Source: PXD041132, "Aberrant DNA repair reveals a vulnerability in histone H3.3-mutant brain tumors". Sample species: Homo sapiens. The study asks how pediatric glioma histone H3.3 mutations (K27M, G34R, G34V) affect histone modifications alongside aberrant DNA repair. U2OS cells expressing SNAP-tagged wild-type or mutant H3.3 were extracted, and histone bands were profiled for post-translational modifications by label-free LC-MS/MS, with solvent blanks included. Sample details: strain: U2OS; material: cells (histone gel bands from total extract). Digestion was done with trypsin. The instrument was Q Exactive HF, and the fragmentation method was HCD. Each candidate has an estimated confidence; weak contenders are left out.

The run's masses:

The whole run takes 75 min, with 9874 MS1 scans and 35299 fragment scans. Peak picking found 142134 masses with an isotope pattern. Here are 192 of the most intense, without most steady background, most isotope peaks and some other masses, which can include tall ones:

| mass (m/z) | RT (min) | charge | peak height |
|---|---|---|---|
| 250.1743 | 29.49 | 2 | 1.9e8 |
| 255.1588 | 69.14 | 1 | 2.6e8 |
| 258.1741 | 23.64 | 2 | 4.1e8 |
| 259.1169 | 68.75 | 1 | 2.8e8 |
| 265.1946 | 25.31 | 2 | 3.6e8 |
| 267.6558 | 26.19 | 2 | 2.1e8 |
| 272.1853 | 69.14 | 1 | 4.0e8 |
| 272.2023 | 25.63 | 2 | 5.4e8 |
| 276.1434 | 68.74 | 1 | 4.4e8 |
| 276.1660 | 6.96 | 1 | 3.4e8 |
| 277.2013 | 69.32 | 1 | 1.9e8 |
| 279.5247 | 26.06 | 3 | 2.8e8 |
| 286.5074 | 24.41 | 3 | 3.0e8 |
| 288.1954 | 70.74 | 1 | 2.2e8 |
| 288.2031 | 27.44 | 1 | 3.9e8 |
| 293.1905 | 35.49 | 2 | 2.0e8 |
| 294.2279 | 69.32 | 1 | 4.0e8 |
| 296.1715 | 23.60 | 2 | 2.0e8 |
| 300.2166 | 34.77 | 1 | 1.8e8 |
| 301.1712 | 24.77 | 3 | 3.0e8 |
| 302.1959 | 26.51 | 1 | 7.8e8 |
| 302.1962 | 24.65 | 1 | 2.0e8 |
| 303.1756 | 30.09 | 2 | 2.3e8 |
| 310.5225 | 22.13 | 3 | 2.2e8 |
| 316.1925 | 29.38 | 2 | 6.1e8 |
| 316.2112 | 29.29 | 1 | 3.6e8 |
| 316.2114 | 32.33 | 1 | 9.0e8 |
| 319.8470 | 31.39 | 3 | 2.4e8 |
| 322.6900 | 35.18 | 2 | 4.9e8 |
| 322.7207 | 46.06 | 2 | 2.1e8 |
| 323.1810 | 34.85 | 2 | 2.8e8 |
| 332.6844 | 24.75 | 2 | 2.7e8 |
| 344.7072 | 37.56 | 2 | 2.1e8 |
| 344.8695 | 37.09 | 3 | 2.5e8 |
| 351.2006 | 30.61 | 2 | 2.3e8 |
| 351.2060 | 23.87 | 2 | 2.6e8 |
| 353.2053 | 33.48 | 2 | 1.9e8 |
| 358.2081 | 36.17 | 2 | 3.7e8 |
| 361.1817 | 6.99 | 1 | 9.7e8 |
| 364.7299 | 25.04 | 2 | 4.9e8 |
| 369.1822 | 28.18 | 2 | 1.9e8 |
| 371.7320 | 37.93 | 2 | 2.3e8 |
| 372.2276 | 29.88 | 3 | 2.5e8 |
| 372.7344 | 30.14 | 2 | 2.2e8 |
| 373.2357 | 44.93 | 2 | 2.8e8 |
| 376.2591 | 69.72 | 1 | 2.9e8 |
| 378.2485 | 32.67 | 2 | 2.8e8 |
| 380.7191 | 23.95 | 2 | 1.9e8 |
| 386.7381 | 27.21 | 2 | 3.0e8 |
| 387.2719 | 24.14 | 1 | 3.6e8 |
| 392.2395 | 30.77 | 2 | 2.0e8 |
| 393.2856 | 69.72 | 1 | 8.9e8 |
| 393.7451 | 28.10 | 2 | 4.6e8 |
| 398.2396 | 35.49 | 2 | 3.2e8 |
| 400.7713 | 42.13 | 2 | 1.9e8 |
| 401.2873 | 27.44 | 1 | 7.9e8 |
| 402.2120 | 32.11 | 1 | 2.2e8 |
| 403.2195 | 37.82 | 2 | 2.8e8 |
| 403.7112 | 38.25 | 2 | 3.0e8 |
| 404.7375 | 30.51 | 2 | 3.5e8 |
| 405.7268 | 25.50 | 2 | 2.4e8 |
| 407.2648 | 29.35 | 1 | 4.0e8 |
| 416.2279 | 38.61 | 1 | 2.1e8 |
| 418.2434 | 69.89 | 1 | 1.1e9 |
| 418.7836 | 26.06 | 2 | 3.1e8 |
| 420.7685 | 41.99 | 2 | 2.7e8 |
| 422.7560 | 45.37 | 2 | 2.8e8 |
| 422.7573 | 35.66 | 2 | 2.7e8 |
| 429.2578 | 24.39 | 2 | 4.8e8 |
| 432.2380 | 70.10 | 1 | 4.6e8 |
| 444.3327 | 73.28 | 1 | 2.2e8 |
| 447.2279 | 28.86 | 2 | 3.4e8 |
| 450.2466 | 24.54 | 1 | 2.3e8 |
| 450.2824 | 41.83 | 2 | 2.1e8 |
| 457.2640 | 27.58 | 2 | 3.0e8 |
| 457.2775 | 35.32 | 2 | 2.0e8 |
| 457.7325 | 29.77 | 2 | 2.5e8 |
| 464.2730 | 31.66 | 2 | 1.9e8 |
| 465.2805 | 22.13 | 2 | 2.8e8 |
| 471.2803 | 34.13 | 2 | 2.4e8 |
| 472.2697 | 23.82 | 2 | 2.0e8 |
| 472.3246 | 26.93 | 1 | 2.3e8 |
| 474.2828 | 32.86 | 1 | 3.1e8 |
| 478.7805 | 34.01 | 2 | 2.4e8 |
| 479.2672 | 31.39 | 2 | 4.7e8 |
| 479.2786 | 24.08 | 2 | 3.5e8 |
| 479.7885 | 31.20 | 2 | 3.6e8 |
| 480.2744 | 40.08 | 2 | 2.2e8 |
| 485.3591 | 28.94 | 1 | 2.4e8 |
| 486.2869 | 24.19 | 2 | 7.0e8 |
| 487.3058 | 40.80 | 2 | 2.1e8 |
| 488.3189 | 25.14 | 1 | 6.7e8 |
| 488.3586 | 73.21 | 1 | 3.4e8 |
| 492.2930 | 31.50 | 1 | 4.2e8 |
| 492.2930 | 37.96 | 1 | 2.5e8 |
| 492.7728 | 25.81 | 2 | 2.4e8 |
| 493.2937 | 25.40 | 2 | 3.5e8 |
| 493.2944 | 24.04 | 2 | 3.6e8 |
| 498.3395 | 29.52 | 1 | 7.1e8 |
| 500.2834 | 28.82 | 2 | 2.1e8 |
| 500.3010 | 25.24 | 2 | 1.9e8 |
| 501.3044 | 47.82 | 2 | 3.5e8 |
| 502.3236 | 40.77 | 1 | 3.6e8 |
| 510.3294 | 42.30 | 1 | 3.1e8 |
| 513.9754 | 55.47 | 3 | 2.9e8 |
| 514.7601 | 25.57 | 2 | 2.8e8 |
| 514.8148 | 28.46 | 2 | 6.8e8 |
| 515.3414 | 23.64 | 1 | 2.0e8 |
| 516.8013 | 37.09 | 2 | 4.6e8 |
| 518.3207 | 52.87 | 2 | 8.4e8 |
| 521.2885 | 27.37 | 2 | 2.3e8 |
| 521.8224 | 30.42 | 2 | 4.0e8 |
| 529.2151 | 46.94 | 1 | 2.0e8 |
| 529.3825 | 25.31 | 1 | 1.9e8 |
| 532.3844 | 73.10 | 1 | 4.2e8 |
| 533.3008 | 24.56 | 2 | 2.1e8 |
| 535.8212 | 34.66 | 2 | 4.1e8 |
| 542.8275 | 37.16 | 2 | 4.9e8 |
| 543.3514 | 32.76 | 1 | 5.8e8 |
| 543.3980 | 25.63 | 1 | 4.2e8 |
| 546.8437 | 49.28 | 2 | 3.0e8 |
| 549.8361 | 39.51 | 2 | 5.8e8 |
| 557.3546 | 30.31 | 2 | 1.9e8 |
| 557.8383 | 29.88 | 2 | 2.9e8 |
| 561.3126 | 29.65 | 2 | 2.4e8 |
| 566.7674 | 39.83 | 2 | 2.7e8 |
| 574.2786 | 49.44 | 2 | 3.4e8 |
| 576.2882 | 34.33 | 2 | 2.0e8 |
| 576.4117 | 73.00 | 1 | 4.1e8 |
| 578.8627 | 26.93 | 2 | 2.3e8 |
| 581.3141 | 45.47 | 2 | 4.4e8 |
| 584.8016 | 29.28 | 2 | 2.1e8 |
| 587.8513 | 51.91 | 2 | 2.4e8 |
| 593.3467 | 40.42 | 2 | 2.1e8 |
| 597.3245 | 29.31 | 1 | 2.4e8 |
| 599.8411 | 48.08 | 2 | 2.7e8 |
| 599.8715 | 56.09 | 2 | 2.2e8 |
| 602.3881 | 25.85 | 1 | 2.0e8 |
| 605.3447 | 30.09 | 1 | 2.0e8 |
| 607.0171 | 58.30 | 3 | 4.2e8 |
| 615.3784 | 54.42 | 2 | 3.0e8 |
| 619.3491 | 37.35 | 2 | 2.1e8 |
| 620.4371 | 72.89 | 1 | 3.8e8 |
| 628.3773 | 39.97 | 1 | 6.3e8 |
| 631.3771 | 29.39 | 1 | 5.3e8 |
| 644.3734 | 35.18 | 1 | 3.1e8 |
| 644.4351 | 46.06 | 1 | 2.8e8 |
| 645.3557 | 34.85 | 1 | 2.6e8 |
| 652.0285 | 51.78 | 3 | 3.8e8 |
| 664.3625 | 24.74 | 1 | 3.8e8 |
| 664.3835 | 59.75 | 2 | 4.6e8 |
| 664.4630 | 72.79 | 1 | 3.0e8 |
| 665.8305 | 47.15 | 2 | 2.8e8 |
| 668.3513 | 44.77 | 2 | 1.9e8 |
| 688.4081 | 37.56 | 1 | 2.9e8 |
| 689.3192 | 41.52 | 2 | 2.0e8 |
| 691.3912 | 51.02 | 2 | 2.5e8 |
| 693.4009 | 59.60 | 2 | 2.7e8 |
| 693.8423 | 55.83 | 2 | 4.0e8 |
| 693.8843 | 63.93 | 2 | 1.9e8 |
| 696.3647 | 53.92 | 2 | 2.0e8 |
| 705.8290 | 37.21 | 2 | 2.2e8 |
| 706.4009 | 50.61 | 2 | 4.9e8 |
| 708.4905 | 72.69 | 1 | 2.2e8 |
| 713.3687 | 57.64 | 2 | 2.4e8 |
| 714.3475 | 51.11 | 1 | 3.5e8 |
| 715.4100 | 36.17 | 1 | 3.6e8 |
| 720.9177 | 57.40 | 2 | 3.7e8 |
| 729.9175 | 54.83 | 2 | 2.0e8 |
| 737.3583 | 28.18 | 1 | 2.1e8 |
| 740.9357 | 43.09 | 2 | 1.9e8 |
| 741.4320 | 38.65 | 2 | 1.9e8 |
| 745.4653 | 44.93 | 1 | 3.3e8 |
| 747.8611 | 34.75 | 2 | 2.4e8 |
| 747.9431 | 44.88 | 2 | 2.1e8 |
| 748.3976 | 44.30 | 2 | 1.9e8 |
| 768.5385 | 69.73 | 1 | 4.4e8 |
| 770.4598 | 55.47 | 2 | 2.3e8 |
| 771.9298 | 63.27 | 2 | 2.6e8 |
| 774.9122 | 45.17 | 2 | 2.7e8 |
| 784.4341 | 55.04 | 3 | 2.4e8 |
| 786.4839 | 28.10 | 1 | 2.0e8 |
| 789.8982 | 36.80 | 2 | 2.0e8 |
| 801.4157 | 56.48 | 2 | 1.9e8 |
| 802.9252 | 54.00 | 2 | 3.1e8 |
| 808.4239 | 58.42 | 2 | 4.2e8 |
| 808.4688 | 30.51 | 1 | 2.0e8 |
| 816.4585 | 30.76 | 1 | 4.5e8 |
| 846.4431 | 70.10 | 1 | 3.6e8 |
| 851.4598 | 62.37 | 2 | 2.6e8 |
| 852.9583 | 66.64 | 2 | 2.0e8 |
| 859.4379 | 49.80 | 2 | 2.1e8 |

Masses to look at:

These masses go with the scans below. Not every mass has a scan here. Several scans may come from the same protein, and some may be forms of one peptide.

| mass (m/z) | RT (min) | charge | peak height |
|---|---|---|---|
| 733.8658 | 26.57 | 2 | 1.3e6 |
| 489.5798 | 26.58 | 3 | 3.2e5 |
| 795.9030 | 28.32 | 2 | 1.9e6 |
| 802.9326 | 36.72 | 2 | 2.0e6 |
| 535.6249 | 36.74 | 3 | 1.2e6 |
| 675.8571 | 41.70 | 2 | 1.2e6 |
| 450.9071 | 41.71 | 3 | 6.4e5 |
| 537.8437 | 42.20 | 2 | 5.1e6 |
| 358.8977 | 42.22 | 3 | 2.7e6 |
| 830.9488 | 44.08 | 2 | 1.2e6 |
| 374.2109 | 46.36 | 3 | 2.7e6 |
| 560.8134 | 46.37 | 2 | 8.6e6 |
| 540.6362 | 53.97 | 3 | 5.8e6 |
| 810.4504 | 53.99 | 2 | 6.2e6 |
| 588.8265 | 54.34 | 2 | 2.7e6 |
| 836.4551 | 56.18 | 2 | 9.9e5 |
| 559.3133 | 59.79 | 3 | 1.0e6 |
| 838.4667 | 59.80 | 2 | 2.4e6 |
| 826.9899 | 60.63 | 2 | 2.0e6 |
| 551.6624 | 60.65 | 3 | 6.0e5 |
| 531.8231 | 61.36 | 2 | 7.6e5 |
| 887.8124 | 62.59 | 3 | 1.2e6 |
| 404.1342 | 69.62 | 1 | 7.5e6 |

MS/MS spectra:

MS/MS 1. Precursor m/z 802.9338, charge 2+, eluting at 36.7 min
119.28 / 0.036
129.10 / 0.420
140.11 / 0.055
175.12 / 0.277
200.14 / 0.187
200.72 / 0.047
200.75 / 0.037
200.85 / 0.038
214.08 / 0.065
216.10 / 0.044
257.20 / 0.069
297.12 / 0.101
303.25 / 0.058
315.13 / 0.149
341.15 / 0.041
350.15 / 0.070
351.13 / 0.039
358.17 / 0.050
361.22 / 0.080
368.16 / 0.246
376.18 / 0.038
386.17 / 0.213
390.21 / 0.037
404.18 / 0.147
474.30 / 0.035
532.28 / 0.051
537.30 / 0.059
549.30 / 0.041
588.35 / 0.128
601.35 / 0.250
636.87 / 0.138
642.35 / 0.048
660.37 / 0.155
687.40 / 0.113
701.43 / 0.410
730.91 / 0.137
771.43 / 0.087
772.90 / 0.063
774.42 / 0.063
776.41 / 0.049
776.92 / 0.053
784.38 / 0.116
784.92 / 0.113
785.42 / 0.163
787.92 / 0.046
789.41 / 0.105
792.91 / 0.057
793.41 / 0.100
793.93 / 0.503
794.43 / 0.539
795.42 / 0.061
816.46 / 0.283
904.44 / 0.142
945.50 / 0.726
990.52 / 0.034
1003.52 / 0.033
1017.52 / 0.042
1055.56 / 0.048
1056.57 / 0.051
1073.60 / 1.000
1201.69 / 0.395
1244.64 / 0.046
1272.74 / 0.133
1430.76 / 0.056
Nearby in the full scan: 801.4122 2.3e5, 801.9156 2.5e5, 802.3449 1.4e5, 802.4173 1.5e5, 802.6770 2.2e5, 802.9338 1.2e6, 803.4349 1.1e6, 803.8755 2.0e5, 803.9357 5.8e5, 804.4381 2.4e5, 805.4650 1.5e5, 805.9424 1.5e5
Putative peptide: GSSTAKKEDINLSVR (almost certain, 99%)
Fragment assignments: 175.12 -> y1, 200.14 -> AK internal, 214.08 -> b3-H2O, 257.20 -> KK internal, 315.13 -> b4-H2O, 361.22 -> y3, 376.18 -> a5, 386.17 -> b5-H2O, 404.18 -> b5, 474.30 -> y4, 532.28 -> b6, 537.30 -> y9(2+), 588.35 -> y5, 601.35 -> y10(2+), 636.87 -> y11(2+), 642.35 -> b7-H2O, 660.37 -> b7, 687.40 -> y12(2+), 701.43 -> y6, 730.91 -> y13(2+), 774.42 -> y14(2+), 789.41 -> b8, 793.93 -> precursor-H2O(2+), 794.43 -> precursor-NH3(2+), 816.46 -> y7, 904.44 -> b9, 945.50 -> y8, 1017.52 -> b10, 1056.57 -> y9-NH3, 1073.60 -> y9, 1201.69 -> y10, 1244.64 -> b12, 1272.74 -> y11, 1430.76 -> b14

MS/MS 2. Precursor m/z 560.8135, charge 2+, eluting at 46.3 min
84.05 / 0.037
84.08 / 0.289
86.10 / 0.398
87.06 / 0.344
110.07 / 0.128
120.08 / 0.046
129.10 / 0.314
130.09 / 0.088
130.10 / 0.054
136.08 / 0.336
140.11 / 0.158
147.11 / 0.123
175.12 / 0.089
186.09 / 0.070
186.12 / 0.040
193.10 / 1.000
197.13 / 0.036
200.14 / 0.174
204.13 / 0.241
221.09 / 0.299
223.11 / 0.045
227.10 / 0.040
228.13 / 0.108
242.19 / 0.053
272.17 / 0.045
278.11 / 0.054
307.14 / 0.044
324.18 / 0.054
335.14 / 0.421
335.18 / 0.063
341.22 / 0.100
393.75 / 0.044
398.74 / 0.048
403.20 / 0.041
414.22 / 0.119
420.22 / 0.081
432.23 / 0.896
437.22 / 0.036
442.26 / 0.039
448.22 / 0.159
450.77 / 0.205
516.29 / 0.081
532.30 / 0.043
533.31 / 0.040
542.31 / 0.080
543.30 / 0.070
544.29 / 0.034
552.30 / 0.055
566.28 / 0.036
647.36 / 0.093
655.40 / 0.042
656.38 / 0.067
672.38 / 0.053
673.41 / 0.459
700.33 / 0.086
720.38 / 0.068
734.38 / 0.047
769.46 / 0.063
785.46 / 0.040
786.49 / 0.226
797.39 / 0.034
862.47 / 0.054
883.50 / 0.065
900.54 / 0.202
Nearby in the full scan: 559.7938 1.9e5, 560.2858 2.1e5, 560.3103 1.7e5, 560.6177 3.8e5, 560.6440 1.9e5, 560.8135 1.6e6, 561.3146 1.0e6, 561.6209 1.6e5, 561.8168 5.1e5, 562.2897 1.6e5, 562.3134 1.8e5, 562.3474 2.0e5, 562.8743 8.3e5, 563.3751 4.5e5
Putative peptide: GYNLLKPMGK (almost certain, 99%)
Fragment assignments: 84.08 -> imm. K-NH3, 86.10 -> imm. L/I, 87.06 -> imm. N, 129.10 -> y1-H2O, 130.09 -> y1-NH3, 136.08 -> imm. Y, 147.11 -> y1, 186.12 -> y2-H2O, 193.10 -> a2, 200.14 -> NL-CO internal, 204.13 -> y2, 221.09 -> b2, 228.13 -> NL internal, 242.19 -> LK internal, 278.11 -> YN internal, 307.14 -> a3, 335.14 -> b3, 335.18 -> y3, 341.22 -> NLL internal, 393.75 -> y7(2+), 414.22 -> y4-H2O, 420.22 -> a4, 432.23 -> y4, 442.26 -> y8-NH3(2+), 448.22 -> b4, 450.77 -> y8(2+), 532.30 -> y9(2+), 552.30 -> precursor-NH3(2+), 656.38 -> y6-NH3, 673.41 -> y6, 769.46 -> y7-NH3, 786.49 -> y7, 883.50 -> y8-NH3, 900.54 -> y8

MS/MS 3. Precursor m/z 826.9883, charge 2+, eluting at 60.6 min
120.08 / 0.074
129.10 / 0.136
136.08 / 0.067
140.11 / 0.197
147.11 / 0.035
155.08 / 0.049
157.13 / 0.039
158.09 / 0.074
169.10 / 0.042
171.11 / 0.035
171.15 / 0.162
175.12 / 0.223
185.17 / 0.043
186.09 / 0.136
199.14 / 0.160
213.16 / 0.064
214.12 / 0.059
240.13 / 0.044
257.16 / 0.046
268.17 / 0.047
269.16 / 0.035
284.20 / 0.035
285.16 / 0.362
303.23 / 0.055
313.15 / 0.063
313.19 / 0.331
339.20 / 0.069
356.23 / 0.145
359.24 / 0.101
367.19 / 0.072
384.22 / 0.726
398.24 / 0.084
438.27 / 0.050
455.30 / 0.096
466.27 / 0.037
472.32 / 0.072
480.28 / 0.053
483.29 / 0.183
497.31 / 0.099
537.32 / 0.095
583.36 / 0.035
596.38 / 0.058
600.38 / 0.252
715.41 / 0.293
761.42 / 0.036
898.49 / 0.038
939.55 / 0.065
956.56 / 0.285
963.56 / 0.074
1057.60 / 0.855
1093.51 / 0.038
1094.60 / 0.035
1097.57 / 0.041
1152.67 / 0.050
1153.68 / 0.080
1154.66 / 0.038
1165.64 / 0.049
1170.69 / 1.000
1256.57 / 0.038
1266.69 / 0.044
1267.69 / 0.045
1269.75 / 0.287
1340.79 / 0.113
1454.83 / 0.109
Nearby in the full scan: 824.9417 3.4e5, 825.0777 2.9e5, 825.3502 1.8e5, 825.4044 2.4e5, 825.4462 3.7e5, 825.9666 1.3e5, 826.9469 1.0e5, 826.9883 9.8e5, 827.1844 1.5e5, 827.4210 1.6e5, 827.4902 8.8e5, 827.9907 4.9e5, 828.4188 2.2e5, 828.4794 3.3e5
Putative peptide: VVNAVLTQIDQIK(+56.03)R (highly likely, 90%)
Fragment assignments: 158.09 -> y1-NH3, 171.11 -> AV internal, 171.15 -> a2, 175.12 -> y1, 185.17 -> VL-CO internal, 186.09 -> NA internal, 199.14 -> b2, 213.16 -> VL internal, 214.12 -> VN internal, 284.20 -> AVL internal, 285.16 -> VNA internal, 313.19 -> b3, 356.23 -> a4, 359.24 -> y2, 384.22 -> b4, 398.24 -> NAVL internal, 455.30 -> y3-NH3, 466.27 -> b5-NH3, 472.32 -> y3, 483.29 -> b5, 583.36 -> y4-NH3, 596.38 -> b6, 600.38 -> y4, 715.41 -> y5, 956.56 -> y7, 1057.60 -> y8, 1152.67 -> y9-H2O, 1170.69 -> y9, 1269.75 -> y10, 1340.79 -> y11, 1454.83 -> y12

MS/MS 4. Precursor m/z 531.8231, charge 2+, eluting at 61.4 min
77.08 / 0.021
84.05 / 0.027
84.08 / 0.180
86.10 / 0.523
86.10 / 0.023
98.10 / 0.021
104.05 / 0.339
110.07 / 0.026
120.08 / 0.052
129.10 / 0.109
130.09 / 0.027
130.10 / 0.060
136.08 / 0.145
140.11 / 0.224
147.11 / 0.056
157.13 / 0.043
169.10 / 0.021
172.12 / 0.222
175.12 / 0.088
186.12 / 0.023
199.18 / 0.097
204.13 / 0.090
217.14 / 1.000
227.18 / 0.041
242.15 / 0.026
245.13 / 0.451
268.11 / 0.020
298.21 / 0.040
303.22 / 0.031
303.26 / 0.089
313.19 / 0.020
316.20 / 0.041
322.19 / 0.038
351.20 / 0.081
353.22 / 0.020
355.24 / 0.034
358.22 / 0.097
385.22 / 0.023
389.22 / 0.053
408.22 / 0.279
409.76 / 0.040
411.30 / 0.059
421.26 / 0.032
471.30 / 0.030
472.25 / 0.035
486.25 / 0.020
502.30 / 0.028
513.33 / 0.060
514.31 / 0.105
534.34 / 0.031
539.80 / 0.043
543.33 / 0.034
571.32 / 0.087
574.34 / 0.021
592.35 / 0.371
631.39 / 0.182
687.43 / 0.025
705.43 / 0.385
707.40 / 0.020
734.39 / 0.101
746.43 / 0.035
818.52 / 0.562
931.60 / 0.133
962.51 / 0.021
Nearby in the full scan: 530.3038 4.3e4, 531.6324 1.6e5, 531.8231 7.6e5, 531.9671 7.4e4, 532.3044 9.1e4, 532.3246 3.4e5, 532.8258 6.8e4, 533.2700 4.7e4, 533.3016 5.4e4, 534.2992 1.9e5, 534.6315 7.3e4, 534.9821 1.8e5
Putative peptide: MLLLK(+56.03)GFGK (highly likely, 90%)
Fragment assignments: 84.08 -> imm. K-NH3, 86.10 -> imm. L/I, 104.05 -> imm. M, 120.08 -> imm. F, 129.10 -> y1-H2O, 130.09 -> y1-NH3, 147.11 -> y1, 186.12 -> y2-H2O, 199.18 -> LL-CO internal, 204.13 -> y2, 217.14 -> a2, 227.18 -> LL internal, 242.15 -> K(+56.03)G internal, 245.13 -> b2, 298.21 -> LK(+56.03) internal, 351.20 -> y3, 355.24 -> LK(+56.03)G internal, 358.22 -> b3, 389.22 -> K(+56.03)GF internal, 408.22 -> y4, 409.76 -> y7(2+), 411.30 -> LLK(+56.03) internal, 471.30 -> b4, 502.30 -> LK(+56.03)GF internal, 592.35 -> y5, 705.43 -> y6, 818.52 -> y7, 931.60 -> y8

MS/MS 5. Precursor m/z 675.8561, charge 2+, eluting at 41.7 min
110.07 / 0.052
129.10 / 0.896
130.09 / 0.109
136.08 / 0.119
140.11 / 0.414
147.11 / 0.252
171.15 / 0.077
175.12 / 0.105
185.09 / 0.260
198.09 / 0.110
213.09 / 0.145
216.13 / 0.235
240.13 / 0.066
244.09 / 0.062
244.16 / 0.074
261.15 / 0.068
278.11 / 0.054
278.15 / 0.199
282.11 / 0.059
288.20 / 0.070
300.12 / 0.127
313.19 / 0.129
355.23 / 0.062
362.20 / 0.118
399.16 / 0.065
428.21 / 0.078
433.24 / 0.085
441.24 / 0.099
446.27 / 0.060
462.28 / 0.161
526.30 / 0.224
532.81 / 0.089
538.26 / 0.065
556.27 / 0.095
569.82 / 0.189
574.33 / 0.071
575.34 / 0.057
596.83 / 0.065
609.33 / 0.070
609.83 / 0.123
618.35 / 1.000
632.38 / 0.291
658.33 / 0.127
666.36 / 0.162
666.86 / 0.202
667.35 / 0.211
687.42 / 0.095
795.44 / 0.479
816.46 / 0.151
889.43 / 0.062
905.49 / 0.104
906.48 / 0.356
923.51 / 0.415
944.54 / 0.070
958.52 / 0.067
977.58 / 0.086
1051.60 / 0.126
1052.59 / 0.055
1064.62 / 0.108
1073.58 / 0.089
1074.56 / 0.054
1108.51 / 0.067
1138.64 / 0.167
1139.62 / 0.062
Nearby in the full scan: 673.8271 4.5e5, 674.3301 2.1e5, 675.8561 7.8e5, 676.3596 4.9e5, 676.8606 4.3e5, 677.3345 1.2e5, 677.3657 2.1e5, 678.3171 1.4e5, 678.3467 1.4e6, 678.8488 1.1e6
Putative peptide: YNEKELQALSR (highly likely, 90%)
Fragment assignments: 136.08 -> imm. Y, 175.12 -> y1, 278.11 -> b2, 446.27 -> y4, 574.33 -> y5, 666.86 -> precursor-H2O(2+), 667.35 -> precursor-NH3(2+), 687.42 -> y6, 816.46 -> y7, 944.54 -> y8, 1073.58 -> y9

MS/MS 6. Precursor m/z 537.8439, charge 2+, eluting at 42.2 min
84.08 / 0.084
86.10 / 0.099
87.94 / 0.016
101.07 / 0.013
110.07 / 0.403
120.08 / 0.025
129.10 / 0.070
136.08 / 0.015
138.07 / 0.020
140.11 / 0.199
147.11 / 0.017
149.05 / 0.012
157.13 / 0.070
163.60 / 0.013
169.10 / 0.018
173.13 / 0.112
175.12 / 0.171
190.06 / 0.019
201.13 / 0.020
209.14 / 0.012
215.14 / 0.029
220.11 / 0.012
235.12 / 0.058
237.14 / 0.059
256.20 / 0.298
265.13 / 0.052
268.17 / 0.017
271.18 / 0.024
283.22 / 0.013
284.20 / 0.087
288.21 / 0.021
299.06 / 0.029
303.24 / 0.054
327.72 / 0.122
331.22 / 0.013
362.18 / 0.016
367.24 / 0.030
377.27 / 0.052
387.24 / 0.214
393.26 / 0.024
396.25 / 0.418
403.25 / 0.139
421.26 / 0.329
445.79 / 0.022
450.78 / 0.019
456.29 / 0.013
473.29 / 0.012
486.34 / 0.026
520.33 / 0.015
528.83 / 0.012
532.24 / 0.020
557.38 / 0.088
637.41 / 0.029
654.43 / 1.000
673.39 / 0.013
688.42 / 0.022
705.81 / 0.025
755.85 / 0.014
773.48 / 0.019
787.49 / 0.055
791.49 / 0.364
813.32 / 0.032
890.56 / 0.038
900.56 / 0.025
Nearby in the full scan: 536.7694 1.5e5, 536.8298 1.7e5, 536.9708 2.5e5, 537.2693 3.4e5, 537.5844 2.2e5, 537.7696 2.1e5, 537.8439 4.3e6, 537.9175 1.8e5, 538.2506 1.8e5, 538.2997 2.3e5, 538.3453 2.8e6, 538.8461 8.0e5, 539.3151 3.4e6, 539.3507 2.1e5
Putative peptide: HLGILGPVIR (more likely than not, 80%)
Fragment assignments: 86.10 -> imm. L/I, 110.07 -> imm. H, 175.12 -> y1, 268.17 -> LGP internal, 271.18 -> y5(2+), 284.20 -> LGI internal, 288.21 -> y2, 327.72 -> y6(2+), 367.24 -> LGPV internal, 393.26 -> a4, 403.25 -> b4-H2O, 421.26 -> b4, 528.83 -> precursor-H2O(2+), 637.41 -> y6-NH3, 654.43 -> y6, 688.42 -> b7, 787.49 -> b8, 900.56 -> b9

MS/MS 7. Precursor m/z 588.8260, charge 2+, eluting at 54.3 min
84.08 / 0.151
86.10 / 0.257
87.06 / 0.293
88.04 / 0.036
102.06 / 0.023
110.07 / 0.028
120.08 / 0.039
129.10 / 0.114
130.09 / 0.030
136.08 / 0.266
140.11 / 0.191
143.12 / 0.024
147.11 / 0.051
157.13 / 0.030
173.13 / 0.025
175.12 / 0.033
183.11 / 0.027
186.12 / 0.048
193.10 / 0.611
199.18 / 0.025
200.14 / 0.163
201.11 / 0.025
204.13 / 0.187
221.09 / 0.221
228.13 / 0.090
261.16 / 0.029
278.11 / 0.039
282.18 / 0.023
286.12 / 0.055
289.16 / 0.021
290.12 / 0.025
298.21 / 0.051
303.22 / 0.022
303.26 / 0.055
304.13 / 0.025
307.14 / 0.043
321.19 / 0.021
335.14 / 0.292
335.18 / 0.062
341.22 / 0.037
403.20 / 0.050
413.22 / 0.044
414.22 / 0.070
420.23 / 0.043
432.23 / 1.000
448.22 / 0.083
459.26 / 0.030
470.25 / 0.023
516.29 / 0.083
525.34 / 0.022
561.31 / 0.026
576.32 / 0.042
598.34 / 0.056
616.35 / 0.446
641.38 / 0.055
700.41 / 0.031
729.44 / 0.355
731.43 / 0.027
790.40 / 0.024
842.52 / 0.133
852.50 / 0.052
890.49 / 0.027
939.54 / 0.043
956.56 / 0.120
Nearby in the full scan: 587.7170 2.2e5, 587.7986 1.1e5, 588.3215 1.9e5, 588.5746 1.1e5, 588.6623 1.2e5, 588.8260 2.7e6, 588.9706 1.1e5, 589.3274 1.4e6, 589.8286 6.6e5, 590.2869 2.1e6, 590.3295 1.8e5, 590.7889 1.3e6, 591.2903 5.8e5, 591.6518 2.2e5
Compared with scan 2, this peptide measures about 56.03 Da heavier. Shared peaks include that scan's b2, b3, b4, y1, y2, y3 and y4. Moved by the same mass: scan 2's y6 to 729.44, y7 to 842.52, y8 to 956.56.
Putative peptide: GYNLLK(+56.03)PMGK (highly likely, 90%)
Fragment assignments: 84.08 -> imm. K-NH3, 86.10 -> imm. L/I, 87.06 -> imm. N, 129.10 -> y1-H2O, 130.09 -> y1-NH3, 136.08 -> imm. Y, 147.11 -> y1, 186.12 -> y2-H2O, 193.10 -> a2, 200.14 -> NL-CO internal, 204.13 -> y2, 221.09 -> b2, 228.13 -> NL internal, 278.11 -> YN internal, 282.18 -> K(+56.03)P internal, 286.12 -> PMG internal, 298.21 -> LK(+56.03) internal, 307.14 -> a3, 335.14 -> b3, 335.18 -> y3, 341.22 -> NLL internal, 413.22 -> K(+56.03)PM internal, 414.22 -> y4-H2O, 420.23 -> a4, 432.23 -> y4, 448.22 -> b4, 470.25 -> K(+56.03)PMG internal, 525.34 -> NLLK(+56.03) internal, 616.35 -> y5, 729.44 -> y6, 842.52 -> y7, 939.54 -> y8-NH3, 956.56 -> y8

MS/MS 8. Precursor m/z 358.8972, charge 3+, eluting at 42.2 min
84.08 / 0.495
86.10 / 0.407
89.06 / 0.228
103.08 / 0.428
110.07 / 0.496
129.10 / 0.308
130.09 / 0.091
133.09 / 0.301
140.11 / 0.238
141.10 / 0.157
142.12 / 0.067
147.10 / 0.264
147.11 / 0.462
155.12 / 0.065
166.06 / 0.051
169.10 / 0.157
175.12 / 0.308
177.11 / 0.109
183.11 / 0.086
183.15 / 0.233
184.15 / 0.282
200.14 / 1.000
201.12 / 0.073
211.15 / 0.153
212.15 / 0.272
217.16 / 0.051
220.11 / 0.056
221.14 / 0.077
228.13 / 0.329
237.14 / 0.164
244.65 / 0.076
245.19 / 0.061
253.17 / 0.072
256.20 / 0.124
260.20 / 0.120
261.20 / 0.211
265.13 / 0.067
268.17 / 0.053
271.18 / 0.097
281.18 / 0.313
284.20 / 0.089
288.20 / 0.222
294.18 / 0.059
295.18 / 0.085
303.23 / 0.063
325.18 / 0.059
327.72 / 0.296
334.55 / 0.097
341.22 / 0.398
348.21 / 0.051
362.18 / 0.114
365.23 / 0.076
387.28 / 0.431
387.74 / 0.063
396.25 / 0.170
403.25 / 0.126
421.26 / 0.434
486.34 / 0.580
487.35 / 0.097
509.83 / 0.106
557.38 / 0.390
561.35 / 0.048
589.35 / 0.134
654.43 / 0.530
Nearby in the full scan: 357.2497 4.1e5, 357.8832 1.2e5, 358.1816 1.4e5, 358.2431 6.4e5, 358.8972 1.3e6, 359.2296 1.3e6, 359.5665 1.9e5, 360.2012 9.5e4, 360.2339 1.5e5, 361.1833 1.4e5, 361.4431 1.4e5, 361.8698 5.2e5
Putative peptide: HLGILGPVIR (highly likely, 90%)
Fragment assignments: 86.10 -> imm. L/I, 110.07 -> imm. H, 175.12 -> y1, 268.17 -> LGP internal, 271.18 -> y5(2+), 284.20 -> LGI internal, 288.20 -> y2, 327.72 -> y6(2+), 341.22 -> GILG internal, 387.28 -> y3, 403.25 -> b4-H2O, 421.26 -> b4, 654.43 -> y6

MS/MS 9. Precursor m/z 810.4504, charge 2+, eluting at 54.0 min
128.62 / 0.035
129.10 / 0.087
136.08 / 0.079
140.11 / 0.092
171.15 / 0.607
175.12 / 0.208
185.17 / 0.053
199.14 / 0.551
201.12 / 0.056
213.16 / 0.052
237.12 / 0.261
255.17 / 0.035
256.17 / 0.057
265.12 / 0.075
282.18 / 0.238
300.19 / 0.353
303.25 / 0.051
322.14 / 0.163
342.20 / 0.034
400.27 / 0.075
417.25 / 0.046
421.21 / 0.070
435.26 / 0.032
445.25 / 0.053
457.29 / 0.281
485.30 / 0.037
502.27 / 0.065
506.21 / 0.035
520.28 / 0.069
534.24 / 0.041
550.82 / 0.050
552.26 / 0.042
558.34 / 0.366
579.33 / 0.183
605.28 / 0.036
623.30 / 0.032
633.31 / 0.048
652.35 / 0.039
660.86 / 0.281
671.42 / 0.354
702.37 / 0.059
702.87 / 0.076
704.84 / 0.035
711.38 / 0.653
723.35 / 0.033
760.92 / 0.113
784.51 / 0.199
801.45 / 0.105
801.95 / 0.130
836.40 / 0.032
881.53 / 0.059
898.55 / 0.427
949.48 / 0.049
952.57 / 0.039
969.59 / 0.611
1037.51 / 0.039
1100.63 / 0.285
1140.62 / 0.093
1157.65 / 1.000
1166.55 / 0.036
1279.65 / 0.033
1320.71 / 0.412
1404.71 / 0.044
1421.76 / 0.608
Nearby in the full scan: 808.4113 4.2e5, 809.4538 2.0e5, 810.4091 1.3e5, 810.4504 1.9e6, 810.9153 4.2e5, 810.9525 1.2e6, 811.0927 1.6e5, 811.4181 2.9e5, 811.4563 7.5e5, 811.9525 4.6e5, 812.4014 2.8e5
Putative peptide: VVTYGMANLLTGPKR (almost certain, 99%)
Fragment assignments: 136.08 -> imm. Y, 171.15 -> a2, 175.12 -> y1, 199.14 -> b2, 201.12 -> VT internal, 237.12 -> TY-CO internal, 265.12 -> TY internal, 282.18 -> b3-H2O, 300.19 -> b3, 322.14 -> TYG internal, 400.27 -> y3, 421.21 -> VTYG internal, 445.25 -> b4-H2O, 457.29 -> y4, 485.30 -> y9(2+), 502.27 -> b5-H2O, 520.28 -> b5, 550.82 -> y10(2+), 558.34 -> y5, 579.33 -> y11(2+), 633.31 -> b6-H2O, 652.35 -> y12-NH3(2+), 660.86 -> y12(2+), 671.42 -> y6, 702.37 -> y13-H2O(2+), 702.87 -> y13-NH3(2+), 711.38 -> y13(2+), 760.92 -> y14(2+), 784.51 -> y7, 801.45 -> precursor-H2O(2+), 801.95 -> precursor-NH3(2+), 836.40 -> b8, 898.55 -> y8, 949.48 -> b9, 952.57 -> y9-NH3, 969.59 -> y9, 1100.63 -> y10, 1140.62 -> y11-NH3, 1157.65 -> y11, 1320.71 -> y12, 1421.76 -> y13

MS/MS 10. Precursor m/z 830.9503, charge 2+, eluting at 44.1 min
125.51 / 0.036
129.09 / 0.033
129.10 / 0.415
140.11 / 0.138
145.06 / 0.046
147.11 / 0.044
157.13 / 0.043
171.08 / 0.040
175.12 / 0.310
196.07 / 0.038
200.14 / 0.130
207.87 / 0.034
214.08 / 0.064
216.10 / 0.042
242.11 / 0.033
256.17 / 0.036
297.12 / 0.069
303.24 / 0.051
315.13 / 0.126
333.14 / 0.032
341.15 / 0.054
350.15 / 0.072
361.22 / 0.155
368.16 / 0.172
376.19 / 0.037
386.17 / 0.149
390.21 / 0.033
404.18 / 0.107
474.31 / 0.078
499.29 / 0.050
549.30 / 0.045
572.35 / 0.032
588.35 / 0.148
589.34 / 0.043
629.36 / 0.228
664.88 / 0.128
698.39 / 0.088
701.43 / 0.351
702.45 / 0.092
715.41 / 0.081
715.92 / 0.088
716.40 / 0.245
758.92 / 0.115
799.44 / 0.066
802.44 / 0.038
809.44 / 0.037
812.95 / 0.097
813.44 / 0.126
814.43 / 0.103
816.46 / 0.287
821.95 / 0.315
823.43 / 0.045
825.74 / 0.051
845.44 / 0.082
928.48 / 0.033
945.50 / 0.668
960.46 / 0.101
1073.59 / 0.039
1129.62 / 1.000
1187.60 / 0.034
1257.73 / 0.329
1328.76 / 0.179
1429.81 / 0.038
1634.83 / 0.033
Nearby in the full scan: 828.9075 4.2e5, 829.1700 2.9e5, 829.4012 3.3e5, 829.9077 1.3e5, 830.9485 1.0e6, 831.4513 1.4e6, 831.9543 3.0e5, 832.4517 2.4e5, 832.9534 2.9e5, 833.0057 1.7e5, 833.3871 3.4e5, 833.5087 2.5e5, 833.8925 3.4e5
Relative to scan 1, the neutral mass is about 56.03 Da heavier. Shared peaks include that scan's b5, y1, y3, y4, y5, y6, y7 and y8. Shifted by that mass: scan 1's b7 to 716.40, b8 to 845.44, b9 to 960.46, y9 to 1129.62, y10 to 1257.73.
Putative peptide: GSSTAKK(+56.03)EDINLSVR (highly likely, 90%)
Fragment assignments: 145.06 -> b2, 175.12 -> y1, 200.14 -> AK internal, 214.08 -> b3-H2O, 315.13 -> b4-H2O, 333.14 -> b4, 361.22 -> y3, 376.19 -> a5, 386.17 -> b5-H2O, 404.18 -> b5, 474.31 -> y4, 588.35 -> y5, 629.36 -> y10(2+), 664.88 -> y11(2+), 698.39 -> b7-H2O, 701.43 -> y6, 715.41 -> y12(2+), 716.40 -> b7, 758.92 -> y13(2+), 799.44 -> y7-NH3, 802.44 -> y14(2+), 816.46 -> y7, 821.95 -> precursor-H2O(2+), 845.44 -> b8, 928.48 -> y8-NH3, 945.50 -> y8, 960.46 -> b9, 1129.62 -> y9, 1187.60 -> b11, 1257.73 -> y10, 1328.76 -> y11, 1429.81 -> y12

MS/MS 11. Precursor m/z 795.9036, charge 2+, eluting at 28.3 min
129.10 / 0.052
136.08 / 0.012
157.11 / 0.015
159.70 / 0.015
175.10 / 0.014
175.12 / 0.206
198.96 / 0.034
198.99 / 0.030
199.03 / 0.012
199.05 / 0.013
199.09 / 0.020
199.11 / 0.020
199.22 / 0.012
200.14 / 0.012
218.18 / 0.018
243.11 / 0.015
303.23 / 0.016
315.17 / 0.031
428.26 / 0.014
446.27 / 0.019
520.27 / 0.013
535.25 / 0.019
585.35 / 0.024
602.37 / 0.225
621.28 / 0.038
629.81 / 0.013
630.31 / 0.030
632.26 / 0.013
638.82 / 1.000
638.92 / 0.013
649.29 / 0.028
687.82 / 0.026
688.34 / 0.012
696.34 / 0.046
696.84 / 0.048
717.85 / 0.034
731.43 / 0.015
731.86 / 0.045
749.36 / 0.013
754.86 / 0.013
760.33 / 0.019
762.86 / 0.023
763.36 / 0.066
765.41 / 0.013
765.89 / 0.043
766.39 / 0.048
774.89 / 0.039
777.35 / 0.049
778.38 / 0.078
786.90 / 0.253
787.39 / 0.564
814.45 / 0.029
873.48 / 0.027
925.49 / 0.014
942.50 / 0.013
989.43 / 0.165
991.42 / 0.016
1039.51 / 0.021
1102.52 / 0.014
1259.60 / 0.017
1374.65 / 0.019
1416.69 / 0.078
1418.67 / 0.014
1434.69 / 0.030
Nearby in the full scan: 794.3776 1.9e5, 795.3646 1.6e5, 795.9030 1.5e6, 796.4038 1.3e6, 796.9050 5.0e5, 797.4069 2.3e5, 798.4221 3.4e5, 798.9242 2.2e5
Putative peptide: KAVFREYTDGTFR with an M+1 precursor (highly likely, 90%)
Fragment assignments: 136.08 -> imm. Y, 157.11 -> y1-H2O, 175.12 -> y1, 200.14 -> b2, 428.26 -> b4-H2O, 446.27 -> b4, 585.35 -> b5-NH3, 602.37 -> b5, 696.34 -> y6, 731.43 -> b6, 786.90 -> precursor-NH3(2+)

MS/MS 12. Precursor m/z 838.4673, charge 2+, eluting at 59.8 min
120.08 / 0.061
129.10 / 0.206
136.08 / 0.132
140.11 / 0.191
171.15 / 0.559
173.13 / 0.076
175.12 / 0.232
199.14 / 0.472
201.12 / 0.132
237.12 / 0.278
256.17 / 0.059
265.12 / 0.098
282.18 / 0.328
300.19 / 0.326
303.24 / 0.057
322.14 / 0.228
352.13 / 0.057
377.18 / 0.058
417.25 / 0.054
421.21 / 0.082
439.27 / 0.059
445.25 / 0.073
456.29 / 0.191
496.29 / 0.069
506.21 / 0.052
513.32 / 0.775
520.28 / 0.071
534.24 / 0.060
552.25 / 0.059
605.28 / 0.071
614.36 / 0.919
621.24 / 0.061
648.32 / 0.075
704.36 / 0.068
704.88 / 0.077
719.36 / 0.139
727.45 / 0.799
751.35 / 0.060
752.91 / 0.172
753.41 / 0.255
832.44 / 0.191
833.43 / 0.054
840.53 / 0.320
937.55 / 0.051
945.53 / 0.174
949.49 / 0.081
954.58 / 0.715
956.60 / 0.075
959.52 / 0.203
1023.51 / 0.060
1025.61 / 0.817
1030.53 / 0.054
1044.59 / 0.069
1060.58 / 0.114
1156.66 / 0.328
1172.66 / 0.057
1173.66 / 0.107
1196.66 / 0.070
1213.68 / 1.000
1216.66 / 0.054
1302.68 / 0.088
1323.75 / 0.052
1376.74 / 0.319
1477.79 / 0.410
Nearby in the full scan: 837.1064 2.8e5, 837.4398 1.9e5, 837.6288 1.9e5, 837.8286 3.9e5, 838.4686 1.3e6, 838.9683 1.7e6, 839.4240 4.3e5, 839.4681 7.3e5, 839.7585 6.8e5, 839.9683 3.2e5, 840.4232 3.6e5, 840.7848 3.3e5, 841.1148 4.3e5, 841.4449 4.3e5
Compared with scan 9, the neutral mass is about 56.03 Da heavier. Recurring here: scan 9's b2, b3, b5, b9 and y1. Moved by the same mass: that scan's y3 to 456.29, y4 to 513.32, y5 to 614.36, y6 to 727.45, y7 to 840.53.
Putative peptide: VVTYGMANLLTGPK(+56.03)R (highly likely, 90%)
Fragment assignments: 136.08 -> imm. Y, 171.15 -> a2, 173.13 -> VT-CO internal, 175.12 -> y1, 199.14 -> b2, 201.12 -> VT internal, 237.12 -> TY-CO internal, 265.12 -> TY internal, 282.18 -> b3-H2O, 300.19 -> b3, 322.14 -> TYG internal, 352.13 -> YGM internal, 421.21 -> VTYG internal, 439.27 -> y3-NH3, 445.25 -> b4-H2O, 456.29 -> y3, 496.29 -> y4-NH3, 513.32 -> y4, 520.28 -> b5, 614.36 -> y5, 727.45 -> y6, 840.53 -> y7, 937.55 -> y8-NH3, 949.49 -> b9, 954.58 -> y8, 1025.61 -> y9, 1156.66 -> y10, 1196.66 -> y11-NH3, 1213.68 -> y11, 1376.74 -> y12, 1477.79 -> y13

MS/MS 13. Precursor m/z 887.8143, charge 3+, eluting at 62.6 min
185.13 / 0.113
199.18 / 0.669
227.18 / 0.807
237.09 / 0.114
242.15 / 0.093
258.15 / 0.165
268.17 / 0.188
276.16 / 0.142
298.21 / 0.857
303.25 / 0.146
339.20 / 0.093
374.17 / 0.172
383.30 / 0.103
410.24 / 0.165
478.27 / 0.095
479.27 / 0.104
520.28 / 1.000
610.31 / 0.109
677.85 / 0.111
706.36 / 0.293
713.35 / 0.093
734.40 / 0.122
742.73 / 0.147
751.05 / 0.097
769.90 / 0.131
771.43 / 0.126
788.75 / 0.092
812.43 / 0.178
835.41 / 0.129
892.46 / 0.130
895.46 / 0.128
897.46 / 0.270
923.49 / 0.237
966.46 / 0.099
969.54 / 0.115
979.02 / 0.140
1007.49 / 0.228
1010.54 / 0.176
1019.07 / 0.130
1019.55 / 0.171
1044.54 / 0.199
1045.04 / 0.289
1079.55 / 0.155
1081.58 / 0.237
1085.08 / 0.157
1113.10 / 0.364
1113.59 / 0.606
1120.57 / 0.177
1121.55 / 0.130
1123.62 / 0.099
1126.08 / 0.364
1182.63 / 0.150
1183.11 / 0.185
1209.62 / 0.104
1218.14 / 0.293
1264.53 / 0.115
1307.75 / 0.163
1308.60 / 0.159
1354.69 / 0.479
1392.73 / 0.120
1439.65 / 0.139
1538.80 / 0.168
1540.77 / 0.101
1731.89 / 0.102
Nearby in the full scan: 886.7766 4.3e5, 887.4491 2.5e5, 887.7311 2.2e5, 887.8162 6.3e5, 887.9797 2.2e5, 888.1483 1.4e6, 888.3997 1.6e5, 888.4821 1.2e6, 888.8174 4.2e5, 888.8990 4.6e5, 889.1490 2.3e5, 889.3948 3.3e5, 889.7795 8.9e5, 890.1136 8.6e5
Putative peptide: LLALYNQGHIK(+56.03)PHIDSVWPFEK (highly likely, 90%)
Fragment assignments: 185.13 -> LA internal, 199.18 -> a2, 227.18 -> b2, 258.15 -> y2-H2O, 276.16 -> y2, 298.21 -> b3, 374.17 -> PFE internal, 520.28 -> y4, 677.85 -> y11(2+), 706.36 -> y5, 769.90 -> y12(2+), 771.43 -> b13(2+), 788.75 -> y19(3+), 812.43 -> y20(3+), 892.46 -> y7, 923.49 -> y15(2+), 969.54 -> b17-H2O(2+), 979.02 -> y16-NH3(2+), 1007.49 -> y8, 1010.54 -> b9, 1044.54 -> y17(2+), 1045.04 -> y17(2+) isotope, 1120.57 -> y9, 1123.62 -> b10, 1126.08 -> y18(2+), 1182.63 -> y19(2+), 1209.62 -> y20-NH3(2+), 1218.14 -> y20(2+), 1307.75 -> b11, 1354.69 -> y11, 1538.80 -> y12

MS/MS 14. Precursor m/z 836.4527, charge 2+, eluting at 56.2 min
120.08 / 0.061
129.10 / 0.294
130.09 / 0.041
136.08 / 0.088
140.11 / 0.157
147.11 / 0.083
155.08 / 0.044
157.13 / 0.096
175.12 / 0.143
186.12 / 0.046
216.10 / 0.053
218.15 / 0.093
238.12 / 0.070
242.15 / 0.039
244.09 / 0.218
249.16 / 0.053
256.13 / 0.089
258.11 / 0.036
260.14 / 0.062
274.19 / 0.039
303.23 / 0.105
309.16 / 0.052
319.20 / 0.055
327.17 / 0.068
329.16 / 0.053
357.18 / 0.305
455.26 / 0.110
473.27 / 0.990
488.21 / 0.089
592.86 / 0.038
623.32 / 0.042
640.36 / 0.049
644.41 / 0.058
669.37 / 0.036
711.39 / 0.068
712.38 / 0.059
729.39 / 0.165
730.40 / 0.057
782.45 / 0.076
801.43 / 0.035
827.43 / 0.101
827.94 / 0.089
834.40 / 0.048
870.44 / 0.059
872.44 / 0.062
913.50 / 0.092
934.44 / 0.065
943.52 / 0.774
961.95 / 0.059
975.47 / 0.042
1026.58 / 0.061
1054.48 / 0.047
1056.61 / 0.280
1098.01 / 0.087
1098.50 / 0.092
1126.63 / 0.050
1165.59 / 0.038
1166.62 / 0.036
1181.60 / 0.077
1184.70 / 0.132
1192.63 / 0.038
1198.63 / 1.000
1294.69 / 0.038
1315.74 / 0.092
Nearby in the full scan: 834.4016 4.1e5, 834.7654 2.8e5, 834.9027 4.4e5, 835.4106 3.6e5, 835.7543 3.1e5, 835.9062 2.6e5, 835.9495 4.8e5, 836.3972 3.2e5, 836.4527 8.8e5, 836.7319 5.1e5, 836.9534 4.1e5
Putative peptide: NELMKLPSDVVTAVR (highly likely, 90%)
Fragment assignments: 175.12 -> y1, 216.10 -> a2, 244.09 -> b2, 274.19 -> y2, 357.18 -> b3, 488.21 -> b4, 592.86 -> y11(2+), 644.41 -> y6, 711.39 -> b6-H2O, 712.38 -> b6-NH3, 729.39 -> b6, 827.94 -> precursor-NH3(2+), 943.52 -> y9, 1056.61 -> y10, 1184.70 -> y11, 1315.74 -> y12

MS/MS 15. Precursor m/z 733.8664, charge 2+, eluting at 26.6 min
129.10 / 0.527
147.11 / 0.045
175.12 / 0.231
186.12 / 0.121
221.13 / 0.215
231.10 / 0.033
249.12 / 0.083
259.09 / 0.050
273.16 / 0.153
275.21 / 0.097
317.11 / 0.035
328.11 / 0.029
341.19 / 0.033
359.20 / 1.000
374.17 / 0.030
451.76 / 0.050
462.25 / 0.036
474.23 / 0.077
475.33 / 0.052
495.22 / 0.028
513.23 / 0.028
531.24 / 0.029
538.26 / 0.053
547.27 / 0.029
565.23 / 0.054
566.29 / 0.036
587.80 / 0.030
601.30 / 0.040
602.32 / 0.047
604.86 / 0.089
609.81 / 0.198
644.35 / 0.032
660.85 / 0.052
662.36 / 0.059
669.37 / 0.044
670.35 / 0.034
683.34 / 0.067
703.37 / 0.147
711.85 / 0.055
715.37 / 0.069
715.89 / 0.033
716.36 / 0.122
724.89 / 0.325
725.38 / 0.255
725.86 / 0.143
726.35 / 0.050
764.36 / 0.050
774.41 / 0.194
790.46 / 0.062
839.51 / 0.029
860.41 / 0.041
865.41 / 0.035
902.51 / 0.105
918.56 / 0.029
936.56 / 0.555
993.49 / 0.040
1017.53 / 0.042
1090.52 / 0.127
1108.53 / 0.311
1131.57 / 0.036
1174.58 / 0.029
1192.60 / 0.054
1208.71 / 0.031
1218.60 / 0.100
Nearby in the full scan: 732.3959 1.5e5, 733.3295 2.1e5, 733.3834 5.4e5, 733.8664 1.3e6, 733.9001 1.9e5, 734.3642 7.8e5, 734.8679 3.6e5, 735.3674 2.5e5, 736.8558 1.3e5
Putative peptide: TFSNDKATKDPSR (almost certain, 99%)
Fragment assignments: 175.12 -> y1, 221.13 -> a2, 249.12 -> b2, 317.11 -> SND internal, 341.19 -> y3-H2O, 359.20 -> y3, 374.17 -> b7-NH3(2+), 451.76 -> y8(2+), 474.23 -> y4, 565.23 -> b5, 566.29 -> y10(2+), 601.30 -> y11-NH3(2+), 602.32 -> y5, 609.81 -> y11(2+), 683.34 -> y12(2+), 703.37 -> y6, 764.36 -> b7, 774.41 -> y7, 865.41 -> b8, 902.51 -> y8, 1017.53 -> y9, 1090.52 -> b10-H2O, 1108.53 -> b10, 1131.57 -> y10, 1218.60 -> y11
Probably co-isolated: EESGKPGAHVTVKK (2+, m/z 733.90): 147.11 -> y1, 259.09 -> b2, 275.21 -> y2, 475.33 -> y4, 531.24 -> b5, 839.51 -> y8, 936.56 -> y9, 1192.60 -> b12, 1208.71 -> y12

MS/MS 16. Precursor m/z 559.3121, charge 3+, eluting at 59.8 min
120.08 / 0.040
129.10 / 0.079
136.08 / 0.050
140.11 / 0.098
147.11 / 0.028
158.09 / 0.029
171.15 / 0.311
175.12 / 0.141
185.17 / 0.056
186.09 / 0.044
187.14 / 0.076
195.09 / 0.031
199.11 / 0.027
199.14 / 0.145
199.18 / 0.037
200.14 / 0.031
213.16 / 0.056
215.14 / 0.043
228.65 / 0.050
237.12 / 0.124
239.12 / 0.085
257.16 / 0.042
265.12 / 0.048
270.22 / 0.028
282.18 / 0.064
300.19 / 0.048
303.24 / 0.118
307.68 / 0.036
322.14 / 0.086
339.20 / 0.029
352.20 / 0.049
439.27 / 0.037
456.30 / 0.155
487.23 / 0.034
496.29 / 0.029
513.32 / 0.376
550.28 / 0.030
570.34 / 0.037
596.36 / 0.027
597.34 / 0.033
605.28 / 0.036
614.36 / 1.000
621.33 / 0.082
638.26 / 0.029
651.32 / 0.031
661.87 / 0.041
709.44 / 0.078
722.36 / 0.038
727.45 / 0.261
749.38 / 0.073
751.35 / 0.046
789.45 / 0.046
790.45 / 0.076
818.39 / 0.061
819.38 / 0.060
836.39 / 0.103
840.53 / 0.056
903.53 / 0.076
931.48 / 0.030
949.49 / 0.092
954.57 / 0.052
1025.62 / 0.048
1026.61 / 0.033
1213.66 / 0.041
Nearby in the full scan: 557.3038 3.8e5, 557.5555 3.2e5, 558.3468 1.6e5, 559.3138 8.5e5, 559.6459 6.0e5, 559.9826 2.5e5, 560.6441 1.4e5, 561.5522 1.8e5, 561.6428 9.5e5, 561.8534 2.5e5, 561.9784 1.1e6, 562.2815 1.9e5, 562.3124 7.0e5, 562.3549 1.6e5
The same neutral mass as scan 12, in a different charge state and at about the same time. Recurring here: that scan's y1, y3, y4, y5, y6, y7, y8 and y9.
Putative peptide: VVTYGMANLLTGPK(+56.03)R (highly likely, 90%)
Fragment assignments: 136.08 -> imm. Y, 158.09 -> y1-NH3, 171.15 -> a2, 175.12 -> y1, 186.09 -> AN internal, 187.14 -> LT-CO internal, 199.14 -> b2, 215.14 -> LT internal, 228.65 -> y3(2+), 237.12 -> TY-CO internal, 257.16 -> y4(2+), 265.12 -> TY internal, 282.18 -> b3-H2O, 300.19 -> b3, 307.68 -> y5(2+), 322.14 -> TYG internal, 339.20 -> GPK(+56.03) internal, 439.27 -> y3-NH3, 456.30 -> y3, 496.29 -> y4-NH3, 513.32 -> y4, 596.36 -> y5-H2O, 597.34 -> y5-NH3, 614.36 -> y5, 651.32 -> b6, 709.44 -> y6-H2O, 722.36 -> b7, 727.45 -> y6, 818.39 -> b8-H2O, 819.38 -> b8-NH3, 836.39 -> b8, 840.53 -> y7, 931.48 -> b9-H2O, 949.49 -> b9, 954.57 -> y8, 1025.62 -> y9

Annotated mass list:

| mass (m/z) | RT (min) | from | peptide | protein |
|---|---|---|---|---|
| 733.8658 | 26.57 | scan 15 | TFSNDKATKDPSR | GTF2B |
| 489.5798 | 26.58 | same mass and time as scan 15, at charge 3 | TFSNDKATKDPSR | GTF2B |
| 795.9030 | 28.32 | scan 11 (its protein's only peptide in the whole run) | KAVFREYTDGTFR with an M+1 precursor | HEPH (rests on one peptide) |
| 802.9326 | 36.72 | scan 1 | GSSTAKKEDINLSVR | TRIP13 |
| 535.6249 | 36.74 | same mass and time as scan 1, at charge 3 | GSSTAKKEDINLSVR | TRIP13 |
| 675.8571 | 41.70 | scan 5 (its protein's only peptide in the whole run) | YNEKELQALSR | PLEKHJ1 (rests on one peptide) |
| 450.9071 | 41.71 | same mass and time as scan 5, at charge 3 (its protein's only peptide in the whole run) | YNEKELQALSR | PLEKHJ1 (rests on one peptide) |
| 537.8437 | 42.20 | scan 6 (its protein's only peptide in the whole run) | HLGILGPVIR (uncertain) | HEPH, if the peptide is right (rests on one peptide) |
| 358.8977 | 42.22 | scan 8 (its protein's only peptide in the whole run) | HLGILGPVIR | HEPH (rests on one peptide) |
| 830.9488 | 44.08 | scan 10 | GSSTAKK(+56.03)EDINLSVR | TRIP13 |
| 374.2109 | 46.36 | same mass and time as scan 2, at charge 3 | GYNLLKPMGK | VAT1 |
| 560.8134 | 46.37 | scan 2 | GYNLLKPMGK | VAT1 |
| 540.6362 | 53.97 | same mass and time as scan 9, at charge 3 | VVTYGMANLLTGPKR | VAT1 |
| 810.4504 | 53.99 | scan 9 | VVTYGMANLLTGPKR | VAT1 |
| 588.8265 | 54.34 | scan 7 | GYNLLK(+56.03)PMGK | VAT1 |
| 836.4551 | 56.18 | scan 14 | NELMKLPSDVVTAVR | OAT |
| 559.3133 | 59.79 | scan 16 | VVTYGMANLLTGPK(+56.03)R | VAT1 |
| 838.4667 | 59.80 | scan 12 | VVTYGMANLLTGPK(+56.03)R | VAT1 |
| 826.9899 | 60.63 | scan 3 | VVNAVLTQIDQIK(+56.03)R | TRIP13 |
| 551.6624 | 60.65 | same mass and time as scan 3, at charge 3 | VVNAVLTQIDQIK(+56.03)R | TRIP13 |
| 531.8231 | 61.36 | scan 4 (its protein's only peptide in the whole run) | MLLLK(+56.03)GFGK | PNPO (rests on one peptide) |
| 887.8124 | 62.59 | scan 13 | LLALYNQGHIK(+56.03)PHIDSVWPFEK | VAT1 |
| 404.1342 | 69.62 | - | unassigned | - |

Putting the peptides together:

- Scans 1, 3 and 10: 2 peptides of Pachytene checkpoint protein 2 homolog (TRIP13, Q15645). These scans cover residues 29-43 and 276-289 of its 432 residues.
- Scans 2, 7, 9, 12, 13 and 16: 3 peptides of Synaptic vesicle membrane protein VAT-1 homolog (VAT1, Q99536). These scans cover residues 272-296 and 345-366 of its 393 residues.
- Scans 8 and 11: 2 peptides of Hephaestin (HEPH, Q9BQS7). These scans cover residues 452-461 and 783-795 of its 1158 residues. Scan 6 may belong here too.